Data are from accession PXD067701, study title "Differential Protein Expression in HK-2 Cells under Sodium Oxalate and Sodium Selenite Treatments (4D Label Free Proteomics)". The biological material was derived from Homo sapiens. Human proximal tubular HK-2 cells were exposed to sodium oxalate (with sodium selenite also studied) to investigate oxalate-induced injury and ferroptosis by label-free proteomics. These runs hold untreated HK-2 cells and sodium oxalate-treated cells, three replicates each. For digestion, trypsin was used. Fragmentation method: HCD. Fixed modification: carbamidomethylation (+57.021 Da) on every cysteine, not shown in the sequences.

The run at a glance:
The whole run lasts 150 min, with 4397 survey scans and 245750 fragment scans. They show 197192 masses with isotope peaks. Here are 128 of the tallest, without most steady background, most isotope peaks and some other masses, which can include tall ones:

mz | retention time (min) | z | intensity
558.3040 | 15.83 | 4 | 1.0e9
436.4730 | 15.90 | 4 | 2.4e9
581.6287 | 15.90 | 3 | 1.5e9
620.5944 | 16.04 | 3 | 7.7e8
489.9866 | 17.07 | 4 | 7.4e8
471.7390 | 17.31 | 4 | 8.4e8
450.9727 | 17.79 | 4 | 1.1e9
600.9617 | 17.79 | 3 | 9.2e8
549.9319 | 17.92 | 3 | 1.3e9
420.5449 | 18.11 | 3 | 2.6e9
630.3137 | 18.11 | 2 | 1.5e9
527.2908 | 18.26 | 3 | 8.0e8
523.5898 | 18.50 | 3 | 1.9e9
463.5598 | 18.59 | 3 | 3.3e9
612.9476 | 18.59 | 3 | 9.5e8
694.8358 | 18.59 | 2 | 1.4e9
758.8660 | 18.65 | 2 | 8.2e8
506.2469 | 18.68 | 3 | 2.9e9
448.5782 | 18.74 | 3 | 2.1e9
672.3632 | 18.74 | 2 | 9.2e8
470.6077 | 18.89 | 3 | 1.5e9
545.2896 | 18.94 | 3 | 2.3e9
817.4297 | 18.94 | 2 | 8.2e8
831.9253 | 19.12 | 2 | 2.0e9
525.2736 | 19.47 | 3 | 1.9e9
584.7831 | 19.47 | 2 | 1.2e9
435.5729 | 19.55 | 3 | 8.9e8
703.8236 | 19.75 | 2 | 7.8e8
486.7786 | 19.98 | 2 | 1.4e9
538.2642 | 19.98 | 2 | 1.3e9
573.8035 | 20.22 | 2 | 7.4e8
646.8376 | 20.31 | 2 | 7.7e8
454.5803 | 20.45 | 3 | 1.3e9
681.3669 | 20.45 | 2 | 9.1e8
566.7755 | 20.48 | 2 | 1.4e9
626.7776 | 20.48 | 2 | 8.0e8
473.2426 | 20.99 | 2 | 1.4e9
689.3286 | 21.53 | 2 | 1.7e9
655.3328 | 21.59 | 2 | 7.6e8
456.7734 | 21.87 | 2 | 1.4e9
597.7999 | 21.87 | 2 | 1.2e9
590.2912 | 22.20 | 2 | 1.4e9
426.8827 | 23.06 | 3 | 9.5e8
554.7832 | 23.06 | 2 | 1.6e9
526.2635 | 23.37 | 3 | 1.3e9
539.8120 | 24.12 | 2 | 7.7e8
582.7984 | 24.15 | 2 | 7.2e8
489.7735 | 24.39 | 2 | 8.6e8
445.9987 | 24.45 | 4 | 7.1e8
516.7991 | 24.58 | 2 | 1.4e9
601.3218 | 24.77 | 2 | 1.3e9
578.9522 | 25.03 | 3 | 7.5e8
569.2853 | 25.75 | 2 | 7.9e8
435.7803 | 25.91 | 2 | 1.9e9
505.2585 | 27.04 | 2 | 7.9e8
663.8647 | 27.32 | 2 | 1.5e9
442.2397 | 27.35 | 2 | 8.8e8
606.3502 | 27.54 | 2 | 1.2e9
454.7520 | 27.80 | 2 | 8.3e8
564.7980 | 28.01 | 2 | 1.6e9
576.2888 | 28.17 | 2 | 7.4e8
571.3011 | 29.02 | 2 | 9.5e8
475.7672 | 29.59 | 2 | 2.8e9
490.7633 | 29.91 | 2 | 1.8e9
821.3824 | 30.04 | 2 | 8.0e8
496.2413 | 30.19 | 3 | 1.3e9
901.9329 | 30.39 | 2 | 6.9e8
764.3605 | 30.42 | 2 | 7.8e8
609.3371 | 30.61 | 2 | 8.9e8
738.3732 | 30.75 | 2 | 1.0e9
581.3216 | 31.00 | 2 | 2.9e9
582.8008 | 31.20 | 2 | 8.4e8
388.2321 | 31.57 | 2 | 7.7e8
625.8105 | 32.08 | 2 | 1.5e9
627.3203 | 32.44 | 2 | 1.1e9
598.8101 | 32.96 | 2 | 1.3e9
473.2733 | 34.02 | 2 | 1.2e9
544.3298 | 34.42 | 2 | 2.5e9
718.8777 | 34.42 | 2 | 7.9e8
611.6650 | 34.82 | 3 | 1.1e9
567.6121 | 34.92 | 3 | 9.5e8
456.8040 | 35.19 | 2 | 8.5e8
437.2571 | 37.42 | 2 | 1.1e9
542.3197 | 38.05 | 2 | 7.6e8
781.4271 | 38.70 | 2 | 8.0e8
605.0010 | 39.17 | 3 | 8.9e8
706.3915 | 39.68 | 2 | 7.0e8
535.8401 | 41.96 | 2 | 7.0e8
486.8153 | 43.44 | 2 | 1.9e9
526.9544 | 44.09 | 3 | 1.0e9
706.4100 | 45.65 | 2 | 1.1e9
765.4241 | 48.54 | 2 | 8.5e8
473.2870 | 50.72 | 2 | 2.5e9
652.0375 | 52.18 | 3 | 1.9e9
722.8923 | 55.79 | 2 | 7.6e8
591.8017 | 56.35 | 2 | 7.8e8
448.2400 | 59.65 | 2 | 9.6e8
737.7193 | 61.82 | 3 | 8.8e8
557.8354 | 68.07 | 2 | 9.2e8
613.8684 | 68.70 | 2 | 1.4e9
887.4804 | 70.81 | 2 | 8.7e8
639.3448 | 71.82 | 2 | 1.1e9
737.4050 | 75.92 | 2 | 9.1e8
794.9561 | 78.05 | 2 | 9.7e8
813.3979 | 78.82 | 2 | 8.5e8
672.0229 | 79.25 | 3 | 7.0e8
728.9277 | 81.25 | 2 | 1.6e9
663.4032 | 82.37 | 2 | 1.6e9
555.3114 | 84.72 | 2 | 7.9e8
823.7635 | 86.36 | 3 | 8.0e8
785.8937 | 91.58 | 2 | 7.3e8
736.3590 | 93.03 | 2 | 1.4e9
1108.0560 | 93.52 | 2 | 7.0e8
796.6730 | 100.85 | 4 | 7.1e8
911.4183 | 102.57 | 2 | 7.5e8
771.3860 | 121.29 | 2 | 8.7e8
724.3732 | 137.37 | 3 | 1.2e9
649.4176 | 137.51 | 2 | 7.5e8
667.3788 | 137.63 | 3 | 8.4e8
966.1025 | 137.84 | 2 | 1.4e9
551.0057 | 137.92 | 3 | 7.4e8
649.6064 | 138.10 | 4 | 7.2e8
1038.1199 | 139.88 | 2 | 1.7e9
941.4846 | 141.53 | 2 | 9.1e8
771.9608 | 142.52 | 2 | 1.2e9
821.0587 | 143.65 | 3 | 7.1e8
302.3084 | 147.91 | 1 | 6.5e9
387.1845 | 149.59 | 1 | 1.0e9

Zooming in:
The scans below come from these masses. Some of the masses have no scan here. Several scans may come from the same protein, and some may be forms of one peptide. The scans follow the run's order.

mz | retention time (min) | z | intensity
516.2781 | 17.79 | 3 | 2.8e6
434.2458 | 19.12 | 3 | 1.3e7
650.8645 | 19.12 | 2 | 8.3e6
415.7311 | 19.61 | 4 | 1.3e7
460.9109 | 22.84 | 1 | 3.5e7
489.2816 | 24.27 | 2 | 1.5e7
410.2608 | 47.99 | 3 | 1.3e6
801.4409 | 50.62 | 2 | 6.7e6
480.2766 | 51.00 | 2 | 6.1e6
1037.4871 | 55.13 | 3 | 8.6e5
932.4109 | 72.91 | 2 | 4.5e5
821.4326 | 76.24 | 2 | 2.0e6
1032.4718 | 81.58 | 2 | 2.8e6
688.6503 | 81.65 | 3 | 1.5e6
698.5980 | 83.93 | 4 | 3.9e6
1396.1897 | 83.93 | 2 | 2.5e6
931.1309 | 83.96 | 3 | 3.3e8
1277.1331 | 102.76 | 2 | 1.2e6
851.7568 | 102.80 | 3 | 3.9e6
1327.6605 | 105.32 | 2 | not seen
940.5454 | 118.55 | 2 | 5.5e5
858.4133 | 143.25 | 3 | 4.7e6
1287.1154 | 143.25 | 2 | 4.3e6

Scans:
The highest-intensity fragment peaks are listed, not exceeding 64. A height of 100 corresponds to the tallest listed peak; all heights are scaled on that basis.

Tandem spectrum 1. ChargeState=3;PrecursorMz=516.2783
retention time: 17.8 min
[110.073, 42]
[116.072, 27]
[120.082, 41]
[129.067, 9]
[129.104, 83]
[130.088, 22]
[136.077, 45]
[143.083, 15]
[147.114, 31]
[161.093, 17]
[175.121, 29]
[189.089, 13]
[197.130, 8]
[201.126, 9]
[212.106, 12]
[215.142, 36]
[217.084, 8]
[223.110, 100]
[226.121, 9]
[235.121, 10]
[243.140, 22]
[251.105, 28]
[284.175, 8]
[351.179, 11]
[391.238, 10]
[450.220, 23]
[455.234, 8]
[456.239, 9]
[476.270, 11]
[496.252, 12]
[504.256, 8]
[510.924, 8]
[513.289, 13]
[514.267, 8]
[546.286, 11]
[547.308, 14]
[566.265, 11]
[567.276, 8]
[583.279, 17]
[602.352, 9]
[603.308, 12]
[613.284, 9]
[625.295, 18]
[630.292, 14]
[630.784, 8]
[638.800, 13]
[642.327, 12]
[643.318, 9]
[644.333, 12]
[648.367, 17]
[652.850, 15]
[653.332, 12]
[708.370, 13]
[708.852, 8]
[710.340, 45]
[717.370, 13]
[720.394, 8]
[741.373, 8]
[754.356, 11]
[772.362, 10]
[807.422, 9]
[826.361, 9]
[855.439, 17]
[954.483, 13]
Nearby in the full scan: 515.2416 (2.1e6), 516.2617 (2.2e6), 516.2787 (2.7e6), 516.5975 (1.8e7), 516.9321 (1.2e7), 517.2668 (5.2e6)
Plausible peptides:
  LEVNHVNVEGATHK (99%)
Fragment assignments: imm(H) 110.073 | y1-18 129.104 | y1-17 130.088 | y1 147.114 | a2 215.142 | b2 243.140 | y2 284.175 | int(VNH) 351.179 | b4 456.239 | y5-17 496.252 | y5 513.289 | b10(2+) 546.286 | y11(2+) 603.308 | y6-17 625.295 | y6 642.327 | y12-17(2+) 644.333 | y12(2+) 652.850 | y13-18(2+) 708.370 | y13-17(2+) 708.852 | y13(2+) 717.370 | y8 855.439

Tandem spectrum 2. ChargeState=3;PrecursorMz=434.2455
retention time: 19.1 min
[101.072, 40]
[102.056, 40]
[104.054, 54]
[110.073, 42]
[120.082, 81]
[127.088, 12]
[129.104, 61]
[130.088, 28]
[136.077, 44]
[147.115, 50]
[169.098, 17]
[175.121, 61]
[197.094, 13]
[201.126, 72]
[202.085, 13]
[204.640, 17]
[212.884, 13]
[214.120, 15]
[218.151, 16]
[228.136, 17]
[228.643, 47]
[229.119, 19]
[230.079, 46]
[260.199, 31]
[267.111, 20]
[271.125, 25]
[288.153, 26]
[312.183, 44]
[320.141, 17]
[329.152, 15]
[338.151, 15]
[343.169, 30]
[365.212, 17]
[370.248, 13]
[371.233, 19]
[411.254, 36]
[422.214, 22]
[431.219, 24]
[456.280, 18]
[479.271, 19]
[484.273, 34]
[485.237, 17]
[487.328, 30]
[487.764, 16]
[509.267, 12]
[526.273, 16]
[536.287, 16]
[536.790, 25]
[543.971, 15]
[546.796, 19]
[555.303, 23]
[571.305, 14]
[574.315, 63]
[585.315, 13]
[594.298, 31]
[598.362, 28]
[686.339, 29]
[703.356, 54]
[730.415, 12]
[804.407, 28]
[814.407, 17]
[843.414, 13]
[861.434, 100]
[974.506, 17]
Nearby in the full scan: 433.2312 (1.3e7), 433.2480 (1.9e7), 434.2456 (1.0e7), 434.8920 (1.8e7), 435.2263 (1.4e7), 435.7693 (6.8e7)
Plausible peptides:
  MRPVSDQVQIK (99%)
Fragment assignments: imm(Q) 101.072 | imm(M) 104.054 | y1-18 129.104 | y1-17 130.088 | y1 147.115 | y2 260.199 | b2-17 271.125 | b2 288.153 | y3-18 370.248 | y3-17 371.233 | a4 456.280 | b4 484.273 | y4 487.328 | b5 571.305 | y5-17 598.362 | b6 686.339 | y6 730.415 | b7 814.407

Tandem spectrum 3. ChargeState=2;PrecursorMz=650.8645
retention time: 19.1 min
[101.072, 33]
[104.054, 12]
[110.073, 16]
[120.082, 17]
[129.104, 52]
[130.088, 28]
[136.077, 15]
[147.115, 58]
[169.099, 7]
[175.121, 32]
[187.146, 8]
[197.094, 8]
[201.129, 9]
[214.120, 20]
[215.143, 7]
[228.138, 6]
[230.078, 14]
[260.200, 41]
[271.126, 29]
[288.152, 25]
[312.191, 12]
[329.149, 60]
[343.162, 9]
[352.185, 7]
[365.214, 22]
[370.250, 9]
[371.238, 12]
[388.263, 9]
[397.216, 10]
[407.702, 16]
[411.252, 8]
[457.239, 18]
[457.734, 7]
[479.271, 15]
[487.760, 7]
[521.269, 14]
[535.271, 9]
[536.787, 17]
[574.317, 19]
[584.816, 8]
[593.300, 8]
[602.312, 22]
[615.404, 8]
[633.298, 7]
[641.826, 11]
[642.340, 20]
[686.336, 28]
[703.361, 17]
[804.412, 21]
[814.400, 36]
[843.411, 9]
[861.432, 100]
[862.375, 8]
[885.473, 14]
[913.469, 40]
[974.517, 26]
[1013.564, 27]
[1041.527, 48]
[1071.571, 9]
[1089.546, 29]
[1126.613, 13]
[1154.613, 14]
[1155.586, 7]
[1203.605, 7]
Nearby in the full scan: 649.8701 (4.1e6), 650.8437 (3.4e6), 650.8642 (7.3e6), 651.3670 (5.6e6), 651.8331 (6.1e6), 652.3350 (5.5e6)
Same neutral mass as scan 2, at another charge and at about the same time. The peaks in common include that scan's b2, b6, b7, y1 and y2.
Plausible peptides:
  MRPVSDQVQIK (99%)
Fragment assignments: imm(Q) 101.072 | imm(M) 104.054 | y1-18 129.104 | y1-17 130.088 | y1 147.115 | y2 260.200 | b2-17 271.126 | b2 288.152 | y3-18 370.250 | y3 388.263 | b7(2+) 407.702 | b8(2+) 457.239 | b9(2+) 521.269 | b6 686.336 | b7 814.400 | a8 885.473 | b8 913.469 | b9 1041.527 | a10 1126.613 | b10 1154.613

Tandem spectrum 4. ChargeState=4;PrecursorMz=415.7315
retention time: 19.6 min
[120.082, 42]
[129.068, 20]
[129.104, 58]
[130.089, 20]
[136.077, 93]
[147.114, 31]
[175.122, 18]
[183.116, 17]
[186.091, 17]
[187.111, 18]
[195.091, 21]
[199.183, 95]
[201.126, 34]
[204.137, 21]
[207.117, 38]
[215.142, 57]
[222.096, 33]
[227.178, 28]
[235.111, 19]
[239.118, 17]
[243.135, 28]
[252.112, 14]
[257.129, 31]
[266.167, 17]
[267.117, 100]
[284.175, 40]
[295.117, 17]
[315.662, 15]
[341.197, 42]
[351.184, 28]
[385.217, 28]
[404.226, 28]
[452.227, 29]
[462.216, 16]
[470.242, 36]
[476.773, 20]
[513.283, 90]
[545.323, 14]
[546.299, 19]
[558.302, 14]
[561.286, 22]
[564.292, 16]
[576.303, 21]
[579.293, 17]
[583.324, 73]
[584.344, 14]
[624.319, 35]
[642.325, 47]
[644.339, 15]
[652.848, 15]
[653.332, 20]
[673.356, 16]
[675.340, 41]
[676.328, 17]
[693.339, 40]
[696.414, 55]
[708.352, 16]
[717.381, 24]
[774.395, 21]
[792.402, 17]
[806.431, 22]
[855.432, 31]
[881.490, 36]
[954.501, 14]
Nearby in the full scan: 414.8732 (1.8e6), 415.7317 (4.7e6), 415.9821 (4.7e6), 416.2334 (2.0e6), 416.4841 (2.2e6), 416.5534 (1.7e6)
Against scan 1, this peptide measures about 113.08 Da heavier. The peaks in common include that scan's y1, y2, y5, y6, y8 and y12(2+).
Plausible peptides:
  ILEVNHVNVEGATHK (99%)
Fragment assignments: y1-18 129.104 | y1-17 130.089 | y1 147.114 | a2 199.183 | b2 227.178 | y2 284.175 | int(VNH) 351.184 | y3 385.217 | y5 513.283 | y10(2+) 546.299 | y6-18 624.319 | y6 642.325 | y12-17(2+) 644.339 | y12(2+) 652.848 | y13-18(2+) 708.352 | y8 855.432 | y9 954.501

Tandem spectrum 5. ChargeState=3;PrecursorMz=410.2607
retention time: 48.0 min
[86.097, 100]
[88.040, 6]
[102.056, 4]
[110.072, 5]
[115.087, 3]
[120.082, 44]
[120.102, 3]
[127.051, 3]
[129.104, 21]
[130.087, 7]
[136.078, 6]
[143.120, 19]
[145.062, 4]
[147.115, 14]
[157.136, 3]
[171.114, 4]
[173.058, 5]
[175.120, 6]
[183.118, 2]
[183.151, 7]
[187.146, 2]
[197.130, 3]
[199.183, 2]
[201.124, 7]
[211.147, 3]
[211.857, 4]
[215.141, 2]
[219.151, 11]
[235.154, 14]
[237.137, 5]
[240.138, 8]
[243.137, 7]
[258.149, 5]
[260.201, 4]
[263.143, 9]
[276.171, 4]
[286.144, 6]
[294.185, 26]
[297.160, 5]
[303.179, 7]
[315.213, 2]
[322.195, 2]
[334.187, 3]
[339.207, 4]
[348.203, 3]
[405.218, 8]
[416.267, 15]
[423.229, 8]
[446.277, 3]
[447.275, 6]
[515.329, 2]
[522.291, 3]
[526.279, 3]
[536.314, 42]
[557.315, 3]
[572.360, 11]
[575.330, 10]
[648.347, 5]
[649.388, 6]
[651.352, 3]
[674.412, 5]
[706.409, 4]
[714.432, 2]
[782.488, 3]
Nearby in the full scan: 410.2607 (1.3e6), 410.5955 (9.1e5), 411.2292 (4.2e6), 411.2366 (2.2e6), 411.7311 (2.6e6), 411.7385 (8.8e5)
Plausible peptides:
  LPHVPLGVIQR (90%)
Fragment assignments: imm(L/I) 86.097 | imm(H) 110.072 | y1 175.120 | a2 183.151 | b2 211.147 | y2 303.179 | int(PHV) 334.187 | b3 348.203 | y3 416.267 | b4 447.275 | y4 515.329 | y5 572.360 | b7 714.432 | y7 782.488

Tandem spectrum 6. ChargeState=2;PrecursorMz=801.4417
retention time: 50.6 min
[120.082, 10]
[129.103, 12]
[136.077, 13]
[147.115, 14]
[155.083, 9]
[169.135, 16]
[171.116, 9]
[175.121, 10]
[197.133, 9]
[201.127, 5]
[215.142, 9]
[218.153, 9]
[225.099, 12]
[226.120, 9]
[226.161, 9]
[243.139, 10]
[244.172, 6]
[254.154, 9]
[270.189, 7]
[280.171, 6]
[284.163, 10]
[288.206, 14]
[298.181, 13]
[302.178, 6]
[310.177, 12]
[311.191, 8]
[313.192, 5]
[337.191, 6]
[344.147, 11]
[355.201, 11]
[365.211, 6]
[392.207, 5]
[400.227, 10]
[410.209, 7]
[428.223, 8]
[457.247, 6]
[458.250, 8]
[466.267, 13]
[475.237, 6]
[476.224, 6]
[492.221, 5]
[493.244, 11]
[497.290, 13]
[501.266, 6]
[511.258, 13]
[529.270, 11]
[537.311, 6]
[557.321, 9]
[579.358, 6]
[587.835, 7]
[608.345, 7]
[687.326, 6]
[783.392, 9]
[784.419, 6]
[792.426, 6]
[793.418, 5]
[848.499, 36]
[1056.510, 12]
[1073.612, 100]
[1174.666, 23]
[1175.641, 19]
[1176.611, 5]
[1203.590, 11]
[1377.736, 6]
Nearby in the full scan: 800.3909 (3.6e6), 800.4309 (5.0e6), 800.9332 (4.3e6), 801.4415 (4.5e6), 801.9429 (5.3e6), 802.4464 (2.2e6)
Plausible peptides:
  SSGPVTPQPTALTFAK (90%)
Fragment assignments: imm(F) 120.082 | y1-18 129.103 | y1 147.115 | y2-17 201.127 | y2 218.153 | int(GPV) 254.154 | int(PVT-18) 280.171 | int(PVT) 298.181 | int(GPVT) 355.201 | a5 400.227 | b5-18 410.209 | b5 428.223 | b6-18 511.258 | b6 529.270 | y10(2+) 537.311 | y5 579.358 | y11(2+) 587.835 | int(PQPTAL) 608.345 | y8 848.499 | y10 1073.612 | y11 1174.666

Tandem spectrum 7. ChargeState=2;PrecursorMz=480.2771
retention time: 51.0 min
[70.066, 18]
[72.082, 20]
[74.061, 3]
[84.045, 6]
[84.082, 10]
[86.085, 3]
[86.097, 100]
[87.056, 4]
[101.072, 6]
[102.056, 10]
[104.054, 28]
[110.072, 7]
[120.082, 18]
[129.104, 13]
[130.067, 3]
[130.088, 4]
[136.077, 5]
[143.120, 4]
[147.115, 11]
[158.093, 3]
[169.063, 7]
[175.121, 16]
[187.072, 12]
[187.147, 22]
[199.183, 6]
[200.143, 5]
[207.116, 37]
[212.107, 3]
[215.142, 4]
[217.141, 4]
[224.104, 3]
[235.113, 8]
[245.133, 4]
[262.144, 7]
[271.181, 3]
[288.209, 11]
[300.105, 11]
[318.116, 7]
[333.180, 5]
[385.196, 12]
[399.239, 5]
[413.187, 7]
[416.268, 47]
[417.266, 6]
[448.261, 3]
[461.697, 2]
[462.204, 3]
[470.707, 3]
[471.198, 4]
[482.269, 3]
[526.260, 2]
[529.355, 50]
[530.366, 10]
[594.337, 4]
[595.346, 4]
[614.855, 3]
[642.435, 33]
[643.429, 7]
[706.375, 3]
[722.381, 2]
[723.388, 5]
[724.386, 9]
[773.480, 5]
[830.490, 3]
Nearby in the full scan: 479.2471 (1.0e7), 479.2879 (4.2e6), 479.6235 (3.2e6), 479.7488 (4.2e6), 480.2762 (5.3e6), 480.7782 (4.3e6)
Plausible peptides:
  EGMLIQLR (99%)
Fragment assignments: imm(E-18) 84.045 | imm(L/I) 86.097 | imm(Q) 101.072 | a1 102.056 | imm(M) 104.054 | y1-17 158.093 | b2-18 169.063 | y1 175.121 | b2 187.072 | int(ML-28) 217.141 | int(ML) 245.133 | y2-17 271.181 | y2 288.209 | b3-18 300.105 | b3 318.116 | y3-17 399.239 | b4-18 413.187 | y3 416.268 | y4 529.355 | y5 642.435 | y6 773.480 | y7 830.490

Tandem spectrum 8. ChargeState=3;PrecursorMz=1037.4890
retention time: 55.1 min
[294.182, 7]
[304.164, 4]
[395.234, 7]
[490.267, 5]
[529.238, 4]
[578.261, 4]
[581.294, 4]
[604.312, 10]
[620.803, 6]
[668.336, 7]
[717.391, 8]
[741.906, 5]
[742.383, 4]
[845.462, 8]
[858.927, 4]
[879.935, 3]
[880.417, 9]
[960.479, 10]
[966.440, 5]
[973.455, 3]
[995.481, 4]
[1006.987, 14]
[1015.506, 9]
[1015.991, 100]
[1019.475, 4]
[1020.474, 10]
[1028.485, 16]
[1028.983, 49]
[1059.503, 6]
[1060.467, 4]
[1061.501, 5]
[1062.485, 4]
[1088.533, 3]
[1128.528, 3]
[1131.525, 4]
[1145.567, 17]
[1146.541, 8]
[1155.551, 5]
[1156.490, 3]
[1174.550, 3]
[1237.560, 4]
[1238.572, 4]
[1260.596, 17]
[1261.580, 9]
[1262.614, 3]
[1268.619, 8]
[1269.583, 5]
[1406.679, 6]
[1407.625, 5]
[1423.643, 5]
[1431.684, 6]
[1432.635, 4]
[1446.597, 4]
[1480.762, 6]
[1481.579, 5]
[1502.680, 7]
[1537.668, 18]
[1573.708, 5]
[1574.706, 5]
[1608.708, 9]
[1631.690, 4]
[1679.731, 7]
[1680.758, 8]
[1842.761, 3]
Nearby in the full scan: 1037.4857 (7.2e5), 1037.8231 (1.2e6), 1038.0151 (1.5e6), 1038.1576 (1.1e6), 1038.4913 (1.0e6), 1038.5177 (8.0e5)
Plausible peptides:
  SGAGVCVLHNCIYAAGGYDGQDQLNSVER (99%)
Fragment assignments: y2 304.164 | y4 490.267 | b11(2+) 578.261 | y5 604.312 | y6 717.391 | y7 845.462 | y8 960.479 | b10 995.481 | y9 1088.533 | y10-17 1128.528 | y10 1145.567 | y11 1260.596 | y12 1423.643 | b14 1502.680 | y14 1537.668 | b15 1573.708 | b15 iso1 1574.706 | y15 1608.708 | y16 1679.731

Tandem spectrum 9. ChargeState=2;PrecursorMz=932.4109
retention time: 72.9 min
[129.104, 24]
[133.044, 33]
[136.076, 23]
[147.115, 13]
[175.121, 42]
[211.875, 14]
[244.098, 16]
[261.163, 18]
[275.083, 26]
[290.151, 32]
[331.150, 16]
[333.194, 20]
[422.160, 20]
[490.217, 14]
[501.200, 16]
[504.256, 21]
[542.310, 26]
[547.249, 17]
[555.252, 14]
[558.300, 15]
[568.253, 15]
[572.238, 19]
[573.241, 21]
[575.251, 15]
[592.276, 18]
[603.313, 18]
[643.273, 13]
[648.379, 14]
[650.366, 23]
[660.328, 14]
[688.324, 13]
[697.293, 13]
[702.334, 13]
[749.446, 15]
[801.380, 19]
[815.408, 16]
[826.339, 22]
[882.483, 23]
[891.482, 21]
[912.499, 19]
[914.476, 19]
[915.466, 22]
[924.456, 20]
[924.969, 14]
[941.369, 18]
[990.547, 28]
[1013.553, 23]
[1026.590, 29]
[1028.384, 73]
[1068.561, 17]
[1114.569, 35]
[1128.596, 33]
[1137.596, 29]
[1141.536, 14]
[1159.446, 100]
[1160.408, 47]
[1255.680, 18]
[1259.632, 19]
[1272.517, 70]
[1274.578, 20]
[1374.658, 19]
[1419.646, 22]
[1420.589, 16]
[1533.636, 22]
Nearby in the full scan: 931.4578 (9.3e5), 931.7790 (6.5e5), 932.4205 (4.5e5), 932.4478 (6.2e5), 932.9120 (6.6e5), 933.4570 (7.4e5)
Plausible peptides:
  MNDEDMDTYVFAVGTR (90%)
Fragment assignments: imm(Y) 136.076 | y1 175.121 | y3 333.194 | y6 650.366 | y7 749.446 | y8 912.499 | y9 1013.553 | y10 1128.596 | y11 1259.632 | y12 1374.658

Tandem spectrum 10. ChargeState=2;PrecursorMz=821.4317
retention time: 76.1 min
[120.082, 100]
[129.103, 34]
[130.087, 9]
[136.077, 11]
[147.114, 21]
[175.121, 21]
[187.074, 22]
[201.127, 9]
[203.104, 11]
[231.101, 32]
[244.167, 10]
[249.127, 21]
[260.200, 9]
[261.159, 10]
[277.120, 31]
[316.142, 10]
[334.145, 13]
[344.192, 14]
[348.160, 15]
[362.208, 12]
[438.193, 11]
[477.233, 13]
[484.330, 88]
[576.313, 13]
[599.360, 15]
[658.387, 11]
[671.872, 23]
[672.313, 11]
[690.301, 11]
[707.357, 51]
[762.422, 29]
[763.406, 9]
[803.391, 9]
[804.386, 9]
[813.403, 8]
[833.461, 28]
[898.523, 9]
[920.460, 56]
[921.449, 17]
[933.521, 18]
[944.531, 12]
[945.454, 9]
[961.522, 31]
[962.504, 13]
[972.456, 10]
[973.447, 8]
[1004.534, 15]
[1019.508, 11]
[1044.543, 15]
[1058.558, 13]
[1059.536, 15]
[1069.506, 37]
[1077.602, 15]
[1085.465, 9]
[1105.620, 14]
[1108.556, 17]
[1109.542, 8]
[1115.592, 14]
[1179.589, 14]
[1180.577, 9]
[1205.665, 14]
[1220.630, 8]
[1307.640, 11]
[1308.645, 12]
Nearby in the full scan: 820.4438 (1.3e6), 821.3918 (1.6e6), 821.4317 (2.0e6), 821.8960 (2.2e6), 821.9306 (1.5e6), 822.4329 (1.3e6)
Plausible peptides:
  LFTFNVPGSGNTYPK (70%)
  other (30%)
Fragment assignments: imm(F) 120.082 | y1-18 129.103 | y1-17 130.087 | imm(Y) 136.077 | y1 147.114 | y2 244.167 | b2 261.159 | b3-18 344.192 | b3 362.208 | y9 920.460 | y10 1019.508

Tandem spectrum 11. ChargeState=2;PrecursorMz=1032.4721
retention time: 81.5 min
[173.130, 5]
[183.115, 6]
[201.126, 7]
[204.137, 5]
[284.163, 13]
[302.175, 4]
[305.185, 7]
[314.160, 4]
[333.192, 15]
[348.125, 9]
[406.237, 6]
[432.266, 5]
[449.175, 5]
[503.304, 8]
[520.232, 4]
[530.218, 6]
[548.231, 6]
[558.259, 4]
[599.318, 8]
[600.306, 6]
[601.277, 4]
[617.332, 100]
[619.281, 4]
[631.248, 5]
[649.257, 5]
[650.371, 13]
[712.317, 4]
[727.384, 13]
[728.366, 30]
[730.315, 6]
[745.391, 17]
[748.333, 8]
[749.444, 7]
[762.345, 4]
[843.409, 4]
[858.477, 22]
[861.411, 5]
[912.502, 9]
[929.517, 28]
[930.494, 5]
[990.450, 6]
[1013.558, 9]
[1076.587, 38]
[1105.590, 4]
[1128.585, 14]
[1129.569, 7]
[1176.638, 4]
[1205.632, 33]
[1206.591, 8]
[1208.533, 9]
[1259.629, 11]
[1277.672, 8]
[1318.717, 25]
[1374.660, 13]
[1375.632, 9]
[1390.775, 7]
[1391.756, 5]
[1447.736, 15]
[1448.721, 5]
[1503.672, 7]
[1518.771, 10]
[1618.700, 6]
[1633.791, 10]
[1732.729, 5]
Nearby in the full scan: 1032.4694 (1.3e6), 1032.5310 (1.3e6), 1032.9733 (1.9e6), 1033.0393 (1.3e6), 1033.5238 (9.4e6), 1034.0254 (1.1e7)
Relative to scan 9, this peptide measures about 200.12 Da heavier. The peaks in common include scan 9's y3, y6, y7, y8, y9, y10, y11 and y12.
Plausible peptides:
  VTMNDEDMDTYVFAVGTR (99%)
Fragment assignments: a2 173.130 | b2-18 183.115 | b2 201.126 | b3-18 314.160 | y3 333.192 | y4 432.266 | y5 503.304 | y6 650.371 | y7 749.444 | y8 912.502 | y9 1013.558 | y10 1128.585 | y11 1259.629 | y12 1374.660 | y13 1503.672 | y14 1618.700

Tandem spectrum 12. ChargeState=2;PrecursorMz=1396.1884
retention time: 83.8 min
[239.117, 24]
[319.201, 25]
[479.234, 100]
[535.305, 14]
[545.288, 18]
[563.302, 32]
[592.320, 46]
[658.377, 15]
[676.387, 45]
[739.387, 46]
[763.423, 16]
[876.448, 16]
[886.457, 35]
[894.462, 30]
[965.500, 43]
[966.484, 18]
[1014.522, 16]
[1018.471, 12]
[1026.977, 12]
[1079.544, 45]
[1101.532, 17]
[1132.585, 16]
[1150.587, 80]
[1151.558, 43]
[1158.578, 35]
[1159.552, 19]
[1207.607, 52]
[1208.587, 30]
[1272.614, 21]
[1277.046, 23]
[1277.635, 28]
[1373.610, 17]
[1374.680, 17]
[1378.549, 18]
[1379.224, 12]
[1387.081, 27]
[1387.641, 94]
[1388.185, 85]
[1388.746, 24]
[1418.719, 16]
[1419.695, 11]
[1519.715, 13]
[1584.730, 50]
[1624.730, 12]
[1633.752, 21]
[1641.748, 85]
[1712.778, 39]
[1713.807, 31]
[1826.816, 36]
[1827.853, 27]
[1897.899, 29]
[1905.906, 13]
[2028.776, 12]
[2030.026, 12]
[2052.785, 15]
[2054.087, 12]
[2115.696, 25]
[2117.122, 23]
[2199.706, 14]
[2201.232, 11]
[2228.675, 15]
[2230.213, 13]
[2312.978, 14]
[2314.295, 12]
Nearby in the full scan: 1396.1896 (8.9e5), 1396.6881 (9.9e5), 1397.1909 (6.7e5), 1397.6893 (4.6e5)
Plausible peptides:
  HTGPGILSMANAGPNTNGSQFFICTAK (99%)
Fragment assignments: b2 239.117 | y3 319.201 | y4 479.234 | a6 535.305 | b6-18 545.288 | b6 563.302 | y5 592.320 | b7-18 658.377 | b7 676.387 | y6 739.387 | b8 763.423 | b9-18 876.448 | y7 886.457 | b9 894.462 | b10 965.500 | y8 1014.522 | b21-17(2+) 1018.471 | b21(2+) 1026.977 | b11 1079.544 | y9 1101.532 | b12-18 1132.585 | b12 1150.587 | y10 1158.578 | b13 1207.607 | y11 1272.614 | p-17(2+) 1387.641 | b15 1418.719 | b16 1519.715 | y14 1584.730 | y15-17 1624.730 | b17 1633.752 | y15 1641.748 | y16 1712.778 | y17 1826.816 | y18 1897.899 | b20 1905.906

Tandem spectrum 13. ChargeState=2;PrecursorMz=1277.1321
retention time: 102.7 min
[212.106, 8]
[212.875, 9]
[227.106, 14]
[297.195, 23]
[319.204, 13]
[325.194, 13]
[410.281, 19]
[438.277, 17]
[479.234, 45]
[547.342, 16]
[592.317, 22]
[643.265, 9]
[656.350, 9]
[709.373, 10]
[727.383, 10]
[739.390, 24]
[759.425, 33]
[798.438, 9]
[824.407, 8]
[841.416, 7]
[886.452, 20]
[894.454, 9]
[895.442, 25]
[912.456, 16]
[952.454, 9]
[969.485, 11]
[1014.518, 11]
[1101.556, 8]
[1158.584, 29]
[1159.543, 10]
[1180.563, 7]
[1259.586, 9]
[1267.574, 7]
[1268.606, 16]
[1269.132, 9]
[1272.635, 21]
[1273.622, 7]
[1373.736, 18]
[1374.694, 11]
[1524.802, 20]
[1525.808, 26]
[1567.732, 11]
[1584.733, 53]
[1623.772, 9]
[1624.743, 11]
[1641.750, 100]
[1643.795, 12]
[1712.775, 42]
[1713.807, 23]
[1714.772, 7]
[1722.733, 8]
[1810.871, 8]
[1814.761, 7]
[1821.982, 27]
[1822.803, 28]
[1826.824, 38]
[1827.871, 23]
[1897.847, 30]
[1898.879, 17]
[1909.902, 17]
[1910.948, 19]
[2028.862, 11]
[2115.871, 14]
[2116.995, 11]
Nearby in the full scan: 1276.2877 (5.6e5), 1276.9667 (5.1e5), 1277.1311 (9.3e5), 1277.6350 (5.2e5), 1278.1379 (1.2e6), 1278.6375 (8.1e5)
Against scan 12, this peptide measures about 238.11 Da lighter. Recurring here: scan 12's y8, y9, y10, y11, y14, y15, y16 and y17. Shifted by that mass: scan 12's b6 to 325.194 (b4 here), b7 to 438.277 (b5 here), b9 to 656.350 (b7 here), b10 to 727.383 (b8 here), b11 to 841.416 (b9 here).
Plausible peptides:
  GPGILSMANAGPNTNGSQFFICTAK (99%)
Fragment assignments: b3 212.106 | a4 297.195 | y3 319.204 | b4 325.194 | a5 410.281 | b5 438.277 | y4 479.234 | y5 592.317 | b7 656.350 | b8-18 709.373 | b8 727.383 | y6 739.390 | b9-17 824.407 | b9 841.416 | y7 886.452 | b10-18 894.454 | b10-17 895.442 | b10 912.456 | b11-17 952.454 | b11 969.485 | y8 1014.518 | y9 1101.556 | y10 1158.584 | b13 1180.563 | p-17(2+) 1268.606 | y11 1272.635 | y14-17 1567.732 | y14 1584.733 | y15-18 1623.772 | y15-17 1624.743 | y15 1641.750 | y16 1712.775 | y17 1826.824

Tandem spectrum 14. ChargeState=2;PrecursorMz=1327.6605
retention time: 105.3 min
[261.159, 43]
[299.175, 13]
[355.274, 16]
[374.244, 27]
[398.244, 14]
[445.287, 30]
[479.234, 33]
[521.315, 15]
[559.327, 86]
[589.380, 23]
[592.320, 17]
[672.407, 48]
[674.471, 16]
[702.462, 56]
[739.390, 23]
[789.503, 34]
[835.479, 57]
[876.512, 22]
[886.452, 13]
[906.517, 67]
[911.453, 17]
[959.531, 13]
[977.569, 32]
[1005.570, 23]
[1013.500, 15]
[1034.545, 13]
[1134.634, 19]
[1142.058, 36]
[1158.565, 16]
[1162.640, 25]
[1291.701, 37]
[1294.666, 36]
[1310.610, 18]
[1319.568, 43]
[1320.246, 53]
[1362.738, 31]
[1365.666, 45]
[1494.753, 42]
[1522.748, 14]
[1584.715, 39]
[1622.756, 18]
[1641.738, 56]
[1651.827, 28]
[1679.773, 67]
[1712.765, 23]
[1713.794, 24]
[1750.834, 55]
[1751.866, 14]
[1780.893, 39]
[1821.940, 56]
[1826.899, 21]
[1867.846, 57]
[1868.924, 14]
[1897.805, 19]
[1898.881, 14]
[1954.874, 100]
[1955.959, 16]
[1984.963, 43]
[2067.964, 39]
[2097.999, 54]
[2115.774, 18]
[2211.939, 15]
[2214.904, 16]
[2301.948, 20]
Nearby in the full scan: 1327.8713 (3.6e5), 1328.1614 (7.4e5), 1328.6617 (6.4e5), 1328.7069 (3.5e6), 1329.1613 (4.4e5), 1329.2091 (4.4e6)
Compared with scan 13, this peptide measures about 101.06 Da heavier. The peaks in common include that scan's y4, y5, y6, y7, y10 and y15. Shifted by that mass: that scan's b10 to 1013.500 (b11 here).
Plausible peptides:
  TGPGILSMANAGPNTNGSQFFICTAK (60%)
  other (40%)
Fragment assignments: y4 479.234 | b6-18 521.315 | y5 592.320 | y6 739.390 | y7 886.452 | b11 1013.500 | y10 1158.565 | b15-17 1365.666 | b18-18 1622.756 | y15 1641.738 | b19-18 1750.834 | b20-17 1898.881

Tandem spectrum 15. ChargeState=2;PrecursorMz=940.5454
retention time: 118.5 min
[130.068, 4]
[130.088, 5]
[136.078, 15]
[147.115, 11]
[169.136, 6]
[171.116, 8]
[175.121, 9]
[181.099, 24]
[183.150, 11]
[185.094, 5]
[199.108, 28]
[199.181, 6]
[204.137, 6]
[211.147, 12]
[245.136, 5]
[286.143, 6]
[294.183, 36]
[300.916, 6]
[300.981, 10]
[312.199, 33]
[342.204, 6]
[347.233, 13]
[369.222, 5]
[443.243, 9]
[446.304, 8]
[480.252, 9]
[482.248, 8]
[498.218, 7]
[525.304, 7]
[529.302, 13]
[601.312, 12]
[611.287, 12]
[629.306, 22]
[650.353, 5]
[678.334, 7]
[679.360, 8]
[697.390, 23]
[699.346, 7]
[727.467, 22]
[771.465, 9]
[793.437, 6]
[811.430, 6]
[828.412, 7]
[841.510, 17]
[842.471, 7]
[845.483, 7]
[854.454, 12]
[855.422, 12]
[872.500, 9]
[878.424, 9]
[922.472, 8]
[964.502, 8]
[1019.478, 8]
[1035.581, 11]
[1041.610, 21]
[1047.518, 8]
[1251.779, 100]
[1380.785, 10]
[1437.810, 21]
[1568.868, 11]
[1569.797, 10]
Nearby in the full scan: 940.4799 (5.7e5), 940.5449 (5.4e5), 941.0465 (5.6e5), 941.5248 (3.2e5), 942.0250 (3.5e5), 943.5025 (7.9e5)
Plausible peptides:
  PTIMGEPITVNPALVSLK (99%)
Fragment assignments: y1-17 130.088 | y1 147.115 | a2 171.116 | b2-18 181.099 | b2 199.108 | b3-18 294.183 | y3 347.233 | y4 446.304 | b5-18 482.248 | int(PITVN) 525.304 | b6-18 611.287 | b6 629.306 | y7 727.467 | y8 841.510 | b9-18 922.472 | y10 1041.610 | y12 1251.779 | y13 1380.785 | y14 1437.810 | y15 1568.868

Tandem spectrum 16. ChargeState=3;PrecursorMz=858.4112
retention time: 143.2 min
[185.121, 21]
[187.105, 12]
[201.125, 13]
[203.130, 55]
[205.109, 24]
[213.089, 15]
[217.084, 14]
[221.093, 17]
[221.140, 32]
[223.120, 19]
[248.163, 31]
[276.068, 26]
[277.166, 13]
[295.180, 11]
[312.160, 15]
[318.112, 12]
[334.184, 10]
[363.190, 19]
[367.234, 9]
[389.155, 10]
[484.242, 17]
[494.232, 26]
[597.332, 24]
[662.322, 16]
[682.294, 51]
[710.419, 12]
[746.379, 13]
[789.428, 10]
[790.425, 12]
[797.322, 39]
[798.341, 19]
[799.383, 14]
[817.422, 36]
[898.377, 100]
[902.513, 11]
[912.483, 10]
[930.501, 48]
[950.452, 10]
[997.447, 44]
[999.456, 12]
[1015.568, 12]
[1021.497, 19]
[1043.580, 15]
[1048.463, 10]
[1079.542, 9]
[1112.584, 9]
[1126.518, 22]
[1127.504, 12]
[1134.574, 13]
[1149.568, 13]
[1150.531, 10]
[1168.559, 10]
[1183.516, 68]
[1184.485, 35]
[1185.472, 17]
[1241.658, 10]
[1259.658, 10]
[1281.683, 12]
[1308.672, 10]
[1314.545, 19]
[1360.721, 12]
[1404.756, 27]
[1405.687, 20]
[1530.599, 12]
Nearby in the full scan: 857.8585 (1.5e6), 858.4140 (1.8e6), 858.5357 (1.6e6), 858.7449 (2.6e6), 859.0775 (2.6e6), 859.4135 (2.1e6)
Plausible peptides:
  YGLPDSLAILSEMGEVTDGMMDTK (99%)
Fragment assignments: int(SL) 201.125 | int(PD) 213.089 | int(SE) 217.084 | b2 221.093 | y2 248.163 | int(EMG) 318.112 | b3 334.184 | y3 363.190 | int(PDSLA) 484.242 | y4 494.232 | int(PDSLAI) 597.332 | y6 682.294 | b7 746.379 | y7 797.322 | b8 817.422 | y8 898.377 | b9-18 912.483 | b9 930.501 | y9 997.447 | b10 1043.580 | y22-17(2+) 1168.559 | y11 1183.516 | b12-18 1241.658 | b12 1259.658 | y12 1314.545 | y14 1530.599

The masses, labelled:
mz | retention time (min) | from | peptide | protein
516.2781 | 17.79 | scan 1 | LEVNHVNVEGATHK | SNX27
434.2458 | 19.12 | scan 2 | MRPVSDQVQIK | CCDC47
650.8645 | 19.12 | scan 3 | MRPVSDQVQIK | CCDC47
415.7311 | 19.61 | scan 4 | ILEVNHVNVEGATHK | SNX27
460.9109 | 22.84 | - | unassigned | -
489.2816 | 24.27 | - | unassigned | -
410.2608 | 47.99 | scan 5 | LPHVPLGVIQR | AUP1
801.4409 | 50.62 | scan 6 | SSGPVTPQPTALTFAK | AUP1
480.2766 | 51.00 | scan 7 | EGMLIQLR | CCDC47
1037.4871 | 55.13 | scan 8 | SGAGVCVLHNCIYAAGGYDGQDQLNSVER | KEAP1
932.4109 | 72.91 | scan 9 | MNDEDMDTYVFAVGTR | CCDC47
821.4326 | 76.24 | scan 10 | LFTFNVPGSGNTYPK (uncertain) | CCDC47, if the peptide is right
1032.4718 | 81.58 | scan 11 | VTMNDEDMDTYVFAVGTR | CCDC47
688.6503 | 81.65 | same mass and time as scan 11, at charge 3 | VTMNDEDMDTYVFAVGTR | CCDC47
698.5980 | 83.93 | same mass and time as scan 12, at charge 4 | HTGPGILSMANAGPNTNGSQFFICTAK | PPIA
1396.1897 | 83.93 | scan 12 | HTGPGILSMANAGPNTNGSQFFICTAK | PPIA
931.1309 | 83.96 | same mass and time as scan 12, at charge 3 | HTGPGILSMANAGPNTNGSQFFICTAK | PPIA
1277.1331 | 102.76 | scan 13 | GPGILSMANAGPNTNGSQFFICTAK | PPIA
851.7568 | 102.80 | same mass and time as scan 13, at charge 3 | GPGILSMANAGPNTNGSQFFICTAK | PPIA
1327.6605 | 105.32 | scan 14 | TGPGILSMANAGPNTNGSQFFICTAK (uncertain) | PPIA, if the peptide is right
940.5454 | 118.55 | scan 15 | PTIMGEPITVNPALVSLK | ZNF608
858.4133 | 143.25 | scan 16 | YGLPDSLAILSEMGEVTDGMMDTK | CCDC47
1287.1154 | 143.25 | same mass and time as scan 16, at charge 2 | YGLPDSLAILSEMGEVTDGMMDTK | CCDC47

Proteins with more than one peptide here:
- Scans 1 and 4: 2 peptides of Sorting nexin-27 (SNX27, Q96L92). These scans cover residues 101-115 of its 541 residues.
- Scans 2, 3, 7, 9, 11 and 16: 5 peptides of PAT complex subunit CCDC47 (CCDC47, Q96A33). These scans cover residues 216-223, 238-266 and 293-316 of its 483 residues. Scan 10 may belong here too.
- Scans 5 and 6: 2 peptides of Lipid droplet-regulating VLDL assembly factor AUP1 (AUP1, Q9Y679). These scans cover residues 308-318 and 362-377 of its 410 residues.
- Scans 12 and 13: 2 peptides of Peptidyl-prolyl cis-trans isomerase A (PPIA, P62937). These scans cover residues 92-118 of its 165 residues. Scan 14 may belong here too.